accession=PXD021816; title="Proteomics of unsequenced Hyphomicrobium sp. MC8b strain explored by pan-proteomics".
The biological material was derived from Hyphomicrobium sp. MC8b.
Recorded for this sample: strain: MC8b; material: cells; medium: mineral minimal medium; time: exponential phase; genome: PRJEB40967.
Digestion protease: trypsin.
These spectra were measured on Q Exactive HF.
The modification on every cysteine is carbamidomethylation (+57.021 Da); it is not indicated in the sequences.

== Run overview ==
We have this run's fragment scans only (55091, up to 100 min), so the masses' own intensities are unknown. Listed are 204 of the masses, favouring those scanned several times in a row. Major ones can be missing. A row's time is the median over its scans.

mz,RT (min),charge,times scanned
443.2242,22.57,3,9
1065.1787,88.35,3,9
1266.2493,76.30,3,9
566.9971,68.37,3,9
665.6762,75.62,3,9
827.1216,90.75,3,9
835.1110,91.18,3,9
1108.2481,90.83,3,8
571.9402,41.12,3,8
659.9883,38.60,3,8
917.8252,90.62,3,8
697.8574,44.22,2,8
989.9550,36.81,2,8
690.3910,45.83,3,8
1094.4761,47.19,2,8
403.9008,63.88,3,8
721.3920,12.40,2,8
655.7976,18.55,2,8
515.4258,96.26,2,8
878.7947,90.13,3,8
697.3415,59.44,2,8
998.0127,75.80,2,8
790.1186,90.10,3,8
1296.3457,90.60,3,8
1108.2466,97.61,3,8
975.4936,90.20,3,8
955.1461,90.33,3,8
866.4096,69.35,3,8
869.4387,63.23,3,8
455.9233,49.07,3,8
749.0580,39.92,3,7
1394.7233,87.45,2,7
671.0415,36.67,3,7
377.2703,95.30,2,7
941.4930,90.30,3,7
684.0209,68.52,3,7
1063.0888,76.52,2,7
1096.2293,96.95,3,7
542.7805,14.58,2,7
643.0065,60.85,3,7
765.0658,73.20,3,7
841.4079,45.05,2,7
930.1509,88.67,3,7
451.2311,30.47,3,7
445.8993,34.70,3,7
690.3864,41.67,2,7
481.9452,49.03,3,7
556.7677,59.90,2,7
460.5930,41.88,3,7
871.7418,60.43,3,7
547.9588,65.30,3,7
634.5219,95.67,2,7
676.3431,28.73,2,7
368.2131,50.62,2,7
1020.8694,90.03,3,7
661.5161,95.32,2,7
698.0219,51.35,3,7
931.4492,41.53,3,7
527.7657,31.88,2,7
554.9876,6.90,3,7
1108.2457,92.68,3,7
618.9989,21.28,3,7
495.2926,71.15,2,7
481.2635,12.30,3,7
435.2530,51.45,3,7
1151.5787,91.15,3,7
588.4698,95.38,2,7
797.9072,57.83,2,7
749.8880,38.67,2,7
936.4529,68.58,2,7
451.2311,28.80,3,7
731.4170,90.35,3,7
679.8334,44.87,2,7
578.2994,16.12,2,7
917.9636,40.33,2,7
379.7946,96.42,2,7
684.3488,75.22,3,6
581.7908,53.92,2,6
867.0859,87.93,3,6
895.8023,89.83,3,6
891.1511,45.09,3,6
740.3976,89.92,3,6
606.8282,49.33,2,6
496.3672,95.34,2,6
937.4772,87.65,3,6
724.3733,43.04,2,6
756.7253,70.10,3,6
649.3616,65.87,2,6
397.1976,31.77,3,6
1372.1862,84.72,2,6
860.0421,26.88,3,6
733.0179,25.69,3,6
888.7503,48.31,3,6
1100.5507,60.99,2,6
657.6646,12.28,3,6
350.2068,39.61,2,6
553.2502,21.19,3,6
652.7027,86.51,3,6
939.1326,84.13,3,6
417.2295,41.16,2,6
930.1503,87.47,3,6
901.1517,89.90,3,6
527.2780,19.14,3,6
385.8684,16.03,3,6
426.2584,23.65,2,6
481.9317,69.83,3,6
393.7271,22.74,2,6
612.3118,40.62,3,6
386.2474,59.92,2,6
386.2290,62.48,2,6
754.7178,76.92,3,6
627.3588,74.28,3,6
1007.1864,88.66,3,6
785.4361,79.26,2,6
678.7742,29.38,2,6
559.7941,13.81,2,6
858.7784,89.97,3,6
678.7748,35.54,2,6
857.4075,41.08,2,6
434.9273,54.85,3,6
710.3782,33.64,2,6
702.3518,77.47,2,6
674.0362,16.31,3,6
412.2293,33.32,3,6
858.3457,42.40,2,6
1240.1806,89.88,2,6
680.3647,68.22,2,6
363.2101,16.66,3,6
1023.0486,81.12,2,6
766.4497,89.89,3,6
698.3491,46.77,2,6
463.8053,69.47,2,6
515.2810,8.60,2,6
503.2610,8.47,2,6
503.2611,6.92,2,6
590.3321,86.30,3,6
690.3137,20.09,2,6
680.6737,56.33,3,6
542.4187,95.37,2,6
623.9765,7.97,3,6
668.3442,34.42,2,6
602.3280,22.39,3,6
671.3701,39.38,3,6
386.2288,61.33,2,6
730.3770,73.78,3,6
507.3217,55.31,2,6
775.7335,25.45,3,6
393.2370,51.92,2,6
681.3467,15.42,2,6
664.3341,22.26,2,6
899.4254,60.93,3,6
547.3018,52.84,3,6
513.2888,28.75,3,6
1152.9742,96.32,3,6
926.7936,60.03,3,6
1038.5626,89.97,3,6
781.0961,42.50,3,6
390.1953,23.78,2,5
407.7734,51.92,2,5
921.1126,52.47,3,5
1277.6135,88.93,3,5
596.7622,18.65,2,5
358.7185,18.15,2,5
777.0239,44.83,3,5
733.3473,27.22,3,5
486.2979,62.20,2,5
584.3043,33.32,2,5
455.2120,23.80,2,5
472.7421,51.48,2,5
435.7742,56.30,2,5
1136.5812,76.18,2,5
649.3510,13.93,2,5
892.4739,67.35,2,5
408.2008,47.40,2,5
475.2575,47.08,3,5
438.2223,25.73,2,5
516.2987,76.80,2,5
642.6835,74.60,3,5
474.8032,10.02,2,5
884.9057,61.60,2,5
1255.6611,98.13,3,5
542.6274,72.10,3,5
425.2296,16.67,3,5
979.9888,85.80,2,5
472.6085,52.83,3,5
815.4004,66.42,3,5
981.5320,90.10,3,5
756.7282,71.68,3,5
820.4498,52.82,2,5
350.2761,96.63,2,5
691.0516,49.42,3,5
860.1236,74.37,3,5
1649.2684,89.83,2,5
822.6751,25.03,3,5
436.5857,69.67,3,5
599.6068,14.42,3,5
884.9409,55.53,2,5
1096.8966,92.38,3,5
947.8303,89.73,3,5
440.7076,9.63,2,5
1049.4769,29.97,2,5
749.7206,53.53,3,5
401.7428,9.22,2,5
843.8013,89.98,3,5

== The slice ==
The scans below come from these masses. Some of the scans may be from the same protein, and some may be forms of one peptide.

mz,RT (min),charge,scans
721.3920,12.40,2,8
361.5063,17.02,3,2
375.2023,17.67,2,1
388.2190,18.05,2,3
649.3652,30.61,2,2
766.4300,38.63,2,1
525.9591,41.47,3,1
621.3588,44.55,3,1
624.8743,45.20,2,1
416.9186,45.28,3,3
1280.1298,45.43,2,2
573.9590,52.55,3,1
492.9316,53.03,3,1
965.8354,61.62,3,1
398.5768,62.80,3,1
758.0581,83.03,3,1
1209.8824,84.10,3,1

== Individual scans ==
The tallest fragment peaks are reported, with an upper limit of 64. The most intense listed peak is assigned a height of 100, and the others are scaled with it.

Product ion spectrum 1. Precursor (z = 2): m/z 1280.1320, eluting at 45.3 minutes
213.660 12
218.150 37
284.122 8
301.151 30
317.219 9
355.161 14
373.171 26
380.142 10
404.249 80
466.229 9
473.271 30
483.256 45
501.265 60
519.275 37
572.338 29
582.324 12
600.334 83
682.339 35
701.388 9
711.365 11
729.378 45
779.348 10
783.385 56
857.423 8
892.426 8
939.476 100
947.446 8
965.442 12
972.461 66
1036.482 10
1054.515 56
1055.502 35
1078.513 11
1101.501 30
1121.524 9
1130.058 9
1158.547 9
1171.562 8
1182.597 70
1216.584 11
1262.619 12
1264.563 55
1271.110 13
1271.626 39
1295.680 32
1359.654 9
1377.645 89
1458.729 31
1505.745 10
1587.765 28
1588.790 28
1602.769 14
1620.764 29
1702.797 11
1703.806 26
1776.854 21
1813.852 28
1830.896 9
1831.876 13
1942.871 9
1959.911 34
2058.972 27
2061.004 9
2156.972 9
Best candidate: no confident match

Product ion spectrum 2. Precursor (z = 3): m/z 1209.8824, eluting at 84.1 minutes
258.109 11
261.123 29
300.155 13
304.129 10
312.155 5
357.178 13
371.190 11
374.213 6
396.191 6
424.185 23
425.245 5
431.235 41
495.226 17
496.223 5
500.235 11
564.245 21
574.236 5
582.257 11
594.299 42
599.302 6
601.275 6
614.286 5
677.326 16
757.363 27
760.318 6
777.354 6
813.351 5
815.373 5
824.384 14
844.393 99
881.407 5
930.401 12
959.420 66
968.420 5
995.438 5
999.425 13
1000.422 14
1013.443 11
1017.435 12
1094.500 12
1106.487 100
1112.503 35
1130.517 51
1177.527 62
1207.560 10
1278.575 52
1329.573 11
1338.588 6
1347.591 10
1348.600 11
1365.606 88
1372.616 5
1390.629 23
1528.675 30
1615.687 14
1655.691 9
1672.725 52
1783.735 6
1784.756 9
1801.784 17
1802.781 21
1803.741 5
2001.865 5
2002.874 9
Best candidate: not identified

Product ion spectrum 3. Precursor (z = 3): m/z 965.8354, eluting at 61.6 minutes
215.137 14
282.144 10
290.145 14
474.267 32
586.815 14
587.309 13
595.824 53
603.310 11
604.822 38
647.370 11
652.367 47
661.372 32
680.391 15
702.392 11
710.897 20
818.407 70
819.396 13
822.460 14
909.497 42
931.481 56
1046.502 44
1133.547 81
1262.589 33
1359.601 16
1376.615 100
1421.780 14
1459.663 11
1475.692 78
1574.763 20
Best candidate: unidentified

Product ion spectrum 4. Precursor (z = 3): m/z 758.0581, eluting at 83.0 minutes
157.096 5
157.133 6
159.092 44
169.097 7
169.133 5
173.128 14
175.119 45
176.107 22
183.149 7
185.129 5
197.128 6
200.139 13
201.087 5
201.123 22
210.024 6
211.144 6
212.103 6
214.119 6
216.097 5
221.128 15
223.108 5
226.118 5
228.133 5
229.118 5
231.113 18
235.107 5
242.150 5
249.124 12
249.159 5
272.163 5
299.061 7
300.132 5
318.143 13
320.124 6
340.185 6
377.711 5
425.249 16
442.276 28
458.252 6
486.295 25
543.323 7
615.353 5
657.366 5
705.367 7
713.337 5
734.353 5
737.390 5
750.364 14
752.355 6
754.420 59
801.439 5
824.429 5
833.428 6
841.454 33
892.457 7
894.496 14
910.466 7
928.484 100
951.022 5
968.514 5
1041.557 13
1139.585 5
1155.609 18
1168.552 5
Best candidate: FNSVASYFTVNISSPNTPGLR as its M+1 isotope
Probability correct: 85%
Also possible: none of these (15%)
Marked peaks: int TV-CO = 173.128, y1 = 175.119, int NI-CO = 200.139, int TV = 201.123, int PN = 212.103, int VN = 214.119, int NT = 216.097, int FT-CO = 221.128, int NI = 228.133, int FT-H2O = 231.113, int FT = 249.124, y5^2+ = 272.163, y7^2+ = 377.711, y4-NH3 = 425.249, y4 = 442.276, y5 = 543.323, y6 = 657.366, y7-NH3 = 737.390, y7 = 754.420, y8-NH3 = 824.429, y15^2+ = 833.428, y8 = 841.454, y9-H2O = 910.466, y9 = 928.484, y10 = 1041.557, y11 = 1155.609

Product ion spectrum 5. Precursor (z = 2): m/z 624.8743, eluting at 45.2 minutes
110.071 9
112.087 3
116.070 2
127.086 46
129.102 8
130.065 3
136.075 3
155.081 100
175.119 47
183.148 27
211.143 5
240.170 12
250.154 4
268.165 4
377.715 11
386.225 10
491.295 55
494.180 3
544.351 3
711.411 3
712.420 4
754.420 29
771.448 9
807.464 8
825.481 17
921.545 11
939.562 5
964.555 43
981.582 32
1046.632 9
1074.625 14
Best candidate: GPIPLPTRIER
Probability correct: 90%
Marked peaks: immonium R-NH3 = 112.087, a2 = 127.086, b2 = 155.081, y1 = 175.119, int PI-CO = 183.148, int PI = 211.143, a3 = 240.170, b3-H2O = 250.154, b3 = 268.165, y6-NH3^2+ = 377.715, y6^2+ = 386.225, y8^2+ = 491.295, y6-NH3 = 754.420, y6 = 771.448, y8-NH3 = 964.555, y8 = 981.582, a10 = 1046.632, b10 = 1074.625

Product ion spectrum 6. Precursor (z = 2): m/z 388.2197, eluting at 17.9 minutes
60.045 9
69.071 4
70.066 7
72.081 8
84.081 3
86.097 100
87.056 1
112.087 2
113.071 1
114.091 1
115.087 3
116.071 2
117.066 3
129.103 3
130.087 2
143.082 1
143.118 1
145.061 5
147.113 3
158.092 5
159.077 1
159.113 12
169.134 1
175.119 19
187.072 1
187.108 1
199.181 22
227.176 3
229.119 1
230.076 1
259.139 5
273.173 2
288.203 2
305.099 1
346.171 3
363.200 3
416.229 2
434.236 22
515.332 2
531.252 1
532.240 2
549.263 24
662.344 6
Best candidate: ILDASTR
Probability correct: 99%
Marked peaks: immonium S = 60.045, immonium L/I = 86.097, immonium R-NH3 = 112.087, y1-NH3 = 158.092, int AS = 159.077, y1 = 175.119, int DA = 187.072, a2 = 199.181, b2 = 227.176, int LD = 229.119, y2-NH3 = 259.139, y3-NH3 = 346.171, y3 = 363.200, y4-H2O = 416.229, y4 = 434.236, y5-H2O = 531.252, y5-NH3 = 532.240, y5 = 549.263, y6 = 662.344

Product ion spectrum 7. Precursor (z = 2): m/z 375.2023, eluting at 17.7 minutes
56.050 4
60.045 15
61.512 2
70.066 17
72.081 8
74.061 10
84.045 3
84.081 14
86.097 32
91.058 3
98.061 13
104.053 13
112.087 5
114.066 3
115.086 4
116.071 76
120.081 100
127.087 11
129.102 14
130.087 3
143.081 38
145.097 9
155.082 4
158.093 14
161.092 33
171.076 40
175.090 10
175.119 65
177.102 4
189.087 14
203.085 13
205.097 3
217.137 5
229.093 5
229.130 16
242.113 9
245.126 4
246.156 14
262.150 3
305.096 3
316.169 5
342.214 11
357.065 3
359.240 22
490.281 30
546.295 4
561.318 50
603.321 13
Best candidate: STAMLAR
Probability correct: 99%
Marked peaks: a1 = 60.045, immonium T = 74.061, immonium L/I = 86.097, immonium M = 104.053, immonium R-NH3 = 112.087, y1-NH3 = 158.093, a2 = 161.092, b2-H2O = 171.076, int AM-CO = 175.090, y1 = 175.119, b2 = 189.087, int AM = 203.085, y2-NH3 = 229.130, b3-H2O = 242.113, y2 = 246.156, int AML = 316.169, y3-NH3 = 342.214, y3 = 359.240, y4 = 490.281, y5 = 561.318

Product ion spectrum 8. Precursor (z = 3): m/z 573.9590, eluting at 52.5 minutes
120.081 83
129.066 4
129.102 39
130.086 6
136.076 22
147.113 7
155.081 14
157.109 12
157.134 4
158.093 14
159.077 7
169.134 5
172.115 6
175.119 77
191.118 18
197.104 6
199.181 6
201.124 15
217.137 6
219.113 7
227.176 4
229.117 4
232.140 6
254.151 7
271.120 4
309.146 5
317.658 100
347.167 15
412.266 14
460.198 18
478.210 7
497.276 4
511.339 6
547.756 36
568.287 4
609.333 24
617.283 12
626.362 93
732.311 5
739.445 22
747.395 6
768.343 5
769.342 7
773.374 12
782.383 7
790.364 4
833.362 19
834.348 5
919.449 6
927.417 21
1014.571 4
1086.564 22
Best candidate: R[Methyl]GIAVDLMTDMRGDR
Probability correct: 30%
Also possible: RGIAVD[Methyl]LMTDMRGDR (10%); none of these (60%)
Marked peaks for the leading candidate: y1-H2O = 157.109, y1-NH3 = 158.093, y1 = 175.119, int DL-CO = 201.124, int DL = 229.117, y5-NH3^2+ = 309.146, y5^2+ = 317.658, y3 = 347.167, b4 = 412.266, int DMRG = 460.198, b5 = 511.339, y9^2+ = 547.756, precursor-NH3^3+ = 568.287, b6-NH3 = 609.333, y5-NH3 = 617.283, b6 = 626.362, y6-NH3 = 732.311, b7 = 739.445, b14^2+ = 773.374, y7-NH3 = 833.362, b10 = 1086.564

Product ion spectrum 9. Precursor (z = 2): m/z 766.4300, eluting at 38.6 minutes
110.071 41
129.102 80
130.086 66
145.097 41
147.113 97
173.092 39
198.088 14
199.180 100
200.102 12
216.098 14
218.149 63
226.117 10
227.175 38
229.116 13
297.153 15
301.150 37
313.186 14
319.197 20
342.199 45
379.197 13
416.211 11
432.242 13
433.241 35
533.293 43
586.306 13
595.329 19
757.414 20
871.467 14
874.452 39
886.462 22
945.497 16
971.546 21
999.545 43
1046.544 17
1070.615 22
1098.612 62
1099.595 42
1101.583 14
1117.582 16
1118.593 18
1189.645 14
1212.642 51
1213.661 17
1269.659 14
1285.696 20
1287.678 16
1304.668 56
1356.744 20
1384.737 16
Best candidate: ILDASTREIVNTAK as its M+1 isotope
Probability correct: 99%
Marked peaks: y1-H2O = 129.102, y1-NH3 = 130.086, int TA-CO = 145.097, y1 = 147.113, int TA = 173.092, int NT-H2O = 198.088, a2 = 199.180, int NT = 216.098, y2 = 218.149, b2 = 227.175, int LD = 229.116, y3 = 319.197, b3 = 342.199, y4-NH3 = 416.211, y4 = 433.241, y11^2+ = 595.329, b7 = 757.414, b8 = 886.462, a9 = 971.546, b9 = 999.545, a10 = 1070.615, b10 = 1098.612, y10-NH3 = 1101.583, y11 = 1189.645, b11 = 1212.642, y12 = 1304.668, a13 = 1356.744, b13 = 1384.737

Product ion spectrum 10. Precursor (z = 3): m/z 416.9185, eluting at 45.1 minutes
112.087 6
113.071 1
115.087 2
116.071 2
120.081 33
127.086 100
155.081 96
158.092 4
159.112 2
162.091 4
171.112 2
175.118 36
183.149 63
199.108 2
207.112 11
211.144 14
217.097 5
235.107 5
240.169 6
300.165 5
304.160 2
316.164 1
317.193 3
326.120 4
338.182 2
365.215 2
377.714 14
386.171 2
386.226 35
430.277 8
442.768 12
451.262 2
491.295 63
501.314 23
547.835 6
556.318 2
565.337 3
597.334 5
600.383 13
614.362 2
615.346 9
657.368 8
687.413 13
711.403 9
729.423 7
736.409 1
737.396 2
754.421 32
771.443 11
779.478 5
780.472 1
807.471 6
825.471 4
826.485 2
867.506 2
Same neutral mass as scan 5, at another charge and at about the same time. Recurring here: scan 5's b2, y1, y6, y6^2+ and y8^2+.
Best candidate: GPIPLPTRIER
Probability correct: 99%
Marked peaks: immonium R-NH3 = 112.087, a2 = 127.086, b2 = 155.081, y1-NH3 = 158.092, int PT-CO = 171.112, y1 = 175.118, int PI-CO = 183.149, int PT = 199.108, int PI = 211.144, a3 = 240.169, y2 = 304.160, b4 = 365.215, y6-NH3^2+ = 377.714, y6^2+ = 386.226, y7^2+ = 442.768, y8^2+ = 491.295, y9^2+ = 547.835, y4-NH3 = 556.318, int PTRIE = 597.334, y5-NH3 = 657.368, y6-NH3 = 754.421, y6 = 771.443, y7-NH3 = 867.506

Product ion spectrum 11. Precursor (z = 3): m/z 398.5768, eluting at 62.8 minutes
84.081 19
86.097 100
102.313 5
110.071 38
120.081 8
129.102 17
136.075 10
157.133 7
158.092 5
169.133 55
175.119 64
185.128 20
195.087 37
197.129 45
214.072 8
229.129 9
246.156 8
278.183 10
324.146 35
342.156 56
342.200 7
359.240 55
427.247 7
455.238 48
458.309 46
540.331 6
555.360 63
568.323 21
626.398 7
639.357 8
Best candidate: HGFLLAPVLAR
Probability correct: 99%
Marked peaks: immonium L/I = 86.097, immonium H = 110.071, immonium F = 120.081, int LA-CO = 157.133, y1-NH3 = 158.092, int PV-CO = 169.133, y1 = 175.119, int LA = 185.128, b2 = 195.087, int PV = 197.129, y2-NH3 = 229.129, y2 = 246.156, y5^2+ = 278.183, b3-H2O = 324.146, b3 = 342.156, y3 = 359.240, a4 = 427.247, b4 = 455.238, y4 = 458.309, a5 = 540.331, y5 = 555.360, b5 = 568.323, y6 = 626.398, b6 = 639.357

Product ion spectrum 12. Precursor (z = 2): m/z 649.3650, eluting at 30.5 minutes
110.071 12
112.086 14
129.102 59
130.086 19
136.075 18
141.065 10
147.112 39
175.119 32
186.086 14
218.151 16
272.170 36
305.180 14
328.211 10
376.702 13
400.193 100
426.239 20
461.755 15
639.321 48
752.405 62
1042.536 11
Best candidate: RAGDPAAIVAASAK
Probability correct: 99%
Marked peaks: immonium R-NH3 = 112.086, y1-H2O = 129.102, y1-NH3 = 130.086, y1 = 147.112, y2 = 218.151, y3 = 305.180, b8^2+ = 376.702, b4 = 400.193, b9^2+ = 426.239, b10^2+ = 461.755, b7 = 639.321, b8 = 752.405

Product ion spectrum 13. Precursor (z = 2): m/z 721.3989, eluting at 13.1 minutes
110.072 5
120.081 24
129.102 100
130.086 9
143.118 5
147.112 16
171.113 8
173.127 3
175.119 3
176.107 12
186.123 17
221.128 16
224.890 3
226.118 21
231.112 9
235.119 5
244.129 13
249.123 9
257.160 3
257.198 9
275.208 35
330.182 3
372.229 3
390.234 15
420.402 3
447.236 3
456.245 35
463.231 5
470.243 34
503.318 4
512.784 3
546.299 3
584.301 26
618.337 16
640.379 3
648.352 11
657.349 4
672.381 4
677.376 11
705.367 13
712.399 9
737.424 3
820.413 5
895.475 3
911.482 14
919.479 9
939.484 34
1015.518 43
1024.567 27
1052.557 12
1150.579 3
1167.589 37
Best candidate: FTVNRSPHIDKK
Probability correct: 99%
Marked peaks: immonium H = 110.072, immonium F = 120.081, y1-H2O = 129.102, y1-NH3 = 130.086, y1 = 147.112, a2 = 221.128, b2-H2O = 231.112, int PH = 235.119, int DK = 244.129, b2 = 249.123, y2-H2O = 257.198, y2 = 275.208, b3-H2O = 330.182, y3-H2O = 372.229, y3 = 390.234, int PHID = 463.231, b8^2+ = 470.243, y4 = 503.318, b10^2+ = 584.301, b5 = 618.337, y5 = 640.379, b11^2+ = 648.352, a6 = 677.376, b6 = 705.367, precursor-H2O^2+ = 712.399, y6 = 737.424, a8 = 911.482, b8 = 939.484, a9 = 1024.567, b9 = 1052.557, b10 = 1167.589

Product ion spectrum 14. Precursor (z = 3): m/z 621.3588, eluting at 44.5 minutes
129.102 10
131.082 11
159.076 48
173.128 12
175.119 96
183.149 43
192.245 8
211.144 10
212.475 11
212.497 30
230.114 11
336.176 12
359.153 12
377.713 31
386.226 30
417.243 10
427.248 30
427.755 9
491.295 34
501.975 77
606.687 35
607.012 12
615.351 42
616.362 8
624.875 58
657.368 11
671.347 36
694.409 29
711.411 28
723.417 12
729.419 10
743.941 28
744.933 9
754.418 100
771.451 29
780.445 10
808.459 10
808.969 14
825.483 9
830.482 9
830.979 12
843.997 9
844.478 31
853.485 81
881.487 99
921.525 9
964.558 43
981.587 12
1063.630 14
Relative to scan 5, this peptide measures about 613.32 Da heavier. The peaks in common include scan 5's y1, y6, y6^2+, y8 and y8^2+. Shifted by that mass: that scan's b3 to 881.487 (b9 here).
Best candidate: TGAEVRGPIPLPTRIER
Probability correct: 99%
Marked peaks: a2 = 131.082, b2 = 159.076, y1 = 175.119, int PI-CO = 183.149, int PI = 211.144, b3 = 230.114, b7^2+ = 336.176, b4 = 359.153, y6-NH3^2+ = 377.713, y6^2+ = 386.226, y3 = 417.243, y8^2+ = 491.295, precursor-H2O^3+ = 615.351, y11-NH3^2+ = 616.362, y11^2+ = 624.875, y5-NH3 = 657.368, b7 = 671.347, y12-NH3^2+ = 694.409, b14^2+ = 723.417, y13-NH3^2+ = 743.941, y6-NH3 = 754.418, y6 = 771.451, y14-NH3^2+ = 808.459, y15-NH3^2+ = 843.997, b16^2+ = 844.478, a9 = 853.485, b9 = 881.487, y8-NH3 = 964.558, y8 = 981.587

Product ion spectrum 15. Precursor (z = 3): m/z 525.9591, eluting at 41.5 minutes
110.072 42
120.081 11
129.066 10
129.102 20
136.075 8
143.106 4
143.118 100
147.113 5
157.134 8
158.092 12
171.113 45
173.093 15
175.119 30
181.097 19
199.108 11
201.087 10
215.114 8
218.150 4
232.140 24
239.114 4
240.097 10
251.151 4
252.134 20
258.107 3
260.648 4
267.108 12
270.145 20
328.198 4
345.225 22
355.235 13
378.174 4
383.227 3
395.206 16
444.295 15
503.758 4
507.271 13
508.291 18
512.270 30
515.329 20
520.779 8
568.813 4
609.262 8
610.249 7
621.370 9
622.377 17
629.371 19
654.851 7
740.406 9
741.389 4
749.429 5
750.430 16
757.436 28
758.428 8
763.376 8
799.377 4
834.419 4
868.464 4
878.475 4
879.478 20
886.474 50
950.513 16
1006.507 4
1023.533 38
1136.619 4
Best candidate: GIPTAIHEQNAVLGR
Probability correct: 99%
Marked peaks: immonium H = 110.072, a2 = 143.118, y1-NH3 = 158.092, b2 = 171.113, int TA = 173.093, y1 = 175.119, int PT-H2O = 181.097, int PT = 199.108, y2-NH3 = 215.114, y2 = 232.140, int HE-CO = 239.114, int EQ-H2O = 240.097, int IH = 251.151, int PTA-H2O = 252.134, int EQ = 258.107, int HE = 267.108, int PTA = 270.145, y3-NH3 = 328.198, y3 = 345.225, int IPTA = 383.227, y4 = 444.295, y9-NH3^2+ = 503.758, y9^2+ = 512.270, y5 = 515.329, y10^2+ = 568.813, y6 = 629.371, y12^2+ = 654.851, y7-NH3 = 740.406, y7 = 757.436, y8-H2O = 868.464, y8 = 886.474, y9-NH3 = 1006.507, y9 = 1023.533, y10 = 1136.619
Looks chimeric with: VAEQIIYGR (2+), giving y3 = 395.206, y4 = 508.291, y5 = 621.370, y6 = 749.429, y7 = 878.475

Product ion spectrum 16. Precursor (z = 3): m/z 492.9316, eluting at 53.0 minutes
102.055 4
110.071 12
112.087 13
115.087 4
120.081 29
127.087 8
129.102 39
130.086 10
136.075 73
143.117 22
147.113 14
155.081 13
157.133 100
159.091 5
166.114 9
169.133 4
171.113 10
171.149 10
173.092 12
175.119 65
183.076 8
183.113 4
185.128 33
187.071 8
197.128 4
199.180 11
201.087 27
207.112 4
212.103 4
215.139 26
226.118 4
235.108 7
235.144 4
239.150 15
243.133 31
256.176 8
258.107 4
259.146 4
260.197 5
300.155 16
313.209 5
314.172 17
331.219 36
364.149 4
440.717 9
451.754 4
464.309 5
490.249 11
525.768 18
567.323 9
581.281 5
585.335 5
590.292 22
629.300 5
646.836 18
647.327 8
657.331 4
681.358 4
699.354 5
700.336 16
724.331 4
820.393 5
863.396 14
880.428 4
Best candidate: ALIEAVYAEADRR
Probability correct: 99%
Marked peaks: immonium E = 102.055, immonium R-NH3 = 112.087, immonium Y = 136.075, int AV-CO = 143.117, a2 = 157.133, y2^2+ = 166.114, int AV = 171.113, int EA-CO = 173.092, y1 = 175.119, int EA-H2O = 183.076, b2 = 185.128, int AD = 187.071, int EA = 201.087, int YA-CO = 207.112, int IE-CO = 215.139, int YA = 235.108, int IE = 243.133, y4^2+ = 259.146, int EAV = 300.155, y2-H2O = 313.209, int IEA = 314.172, y2 = 331.219, int YAE = 364.149, y7^2+ = 440.717, y8^2+ = 490.249, y9^2+ = 525.768, y10-H2O^2+ = 581.281, y10^2+ = 590.292, y5-NH3 = 629.300, y11^2+ = 646.836, y6-H2O = 699.354, y6-NH3 = 700.336, y7-NH3 = 863.396, y7 = 880.428

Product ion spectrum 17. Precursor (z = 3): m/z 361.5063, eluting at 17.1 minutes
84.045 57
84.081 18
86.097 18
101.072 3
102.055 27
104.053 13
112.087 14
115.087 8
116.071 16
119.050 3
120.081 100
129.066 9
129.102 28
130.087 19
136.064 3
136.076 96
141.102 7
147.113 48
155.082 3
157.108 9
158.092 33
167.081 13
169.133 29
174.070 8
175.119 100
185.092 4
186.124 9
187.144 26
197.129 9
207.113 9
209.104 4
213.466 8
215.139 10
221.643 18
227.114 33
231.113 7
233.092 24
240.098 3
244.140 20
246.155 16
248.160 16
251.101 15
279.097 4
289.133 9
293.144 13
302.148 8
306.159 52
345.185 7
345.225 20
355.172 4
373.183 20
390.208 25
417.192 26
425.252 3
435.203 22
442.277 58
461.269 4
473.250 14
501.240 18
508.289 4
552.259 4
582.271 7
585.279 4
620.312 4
Best candidate: SREQFEMR
Probability correct: 99%
Marked peaks: immonium E-H2O = 84.045, immonium Q = 101.072, immonium E = 102.055, immonium M = 104.053, immonium R-NH3 = 112.087, immonium F = 120.081, y1-H2O = 157.108, y1-NH3 = 158.092, y1 = 175.119, b2-NH3 = 227.114, b2 = 244.140, y2-NH3 = 289.133, y2 = 306.159, a3 = 345.185, b3-H2O = 355.172, b3 = 373.183, y3-H2O = 417.192, y3 = 435.203, a4 = 473.250, b4 = 501.240, y4 = 582.271

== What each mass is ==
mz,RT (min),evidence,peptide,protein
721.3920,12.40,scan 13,FTVNRSPHIDKK,rpsJ
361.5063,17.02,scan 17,SREQFEMR,rpsJ
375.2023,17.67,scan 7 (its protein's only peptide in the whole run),STAMLAR,pyrD (rests on one peptide)
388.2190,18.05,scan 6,ILDASTR,rpsJ
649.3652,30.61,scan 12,RAGDPAAIVAASAK,UDP-glucose 4-epimerase (N0BF52)
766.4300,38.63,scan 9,ILDASTREIVNTAK as its M+1 isotope,rpsJ
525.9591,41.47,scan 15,GIPTAIHEQNAVLGR,murG
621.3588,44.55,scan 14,TGAEVRGPIPLPTRIER,rpsJ
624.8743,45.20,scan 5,GPIPLPTRIER,rpsJ
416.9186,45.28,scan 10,GPIPLPTRIER,rpsJ
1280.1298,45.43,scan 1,not assigned,-
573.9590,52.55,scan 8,R[Methyl]GIAVDLMTDMRGDR (only a guess),"murG, if the peptide is right"
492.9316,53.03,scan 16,ALIEAVYAEADRR,-
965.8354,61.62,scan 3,not assigned,-
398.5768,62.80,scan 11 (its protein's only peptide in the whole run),HGFLLAPVLAR,D-amino-acid oxidase (A0A1I7MWF1) (rests on one peptide)
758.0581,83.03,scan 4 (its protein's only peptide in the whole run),FNSVASYFTVNISSPNTPGLR as its M+1 isotope,pyrD (rests on one peptide)
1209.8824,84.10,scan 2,not assigned,-

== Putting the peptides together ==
- Scans 4 and 7: 2 peptides of Dihydroorotate dehydrogenase (quinone) (pyrD, A0A1I7MXQ3, Hyphomicrobium facile). These scans cover residues 161-181 and 273-279 of its 362 residues.
- Scans 5, 6, 9, 10, 13, 14 and 17: 6 peptides of Small ribosomal subunit protein uS10 (rpsJ, A0A1I7NCV4, Hyphomicrobium facile). These scans cover residues 17-30 and 32-68 of its 102 residues.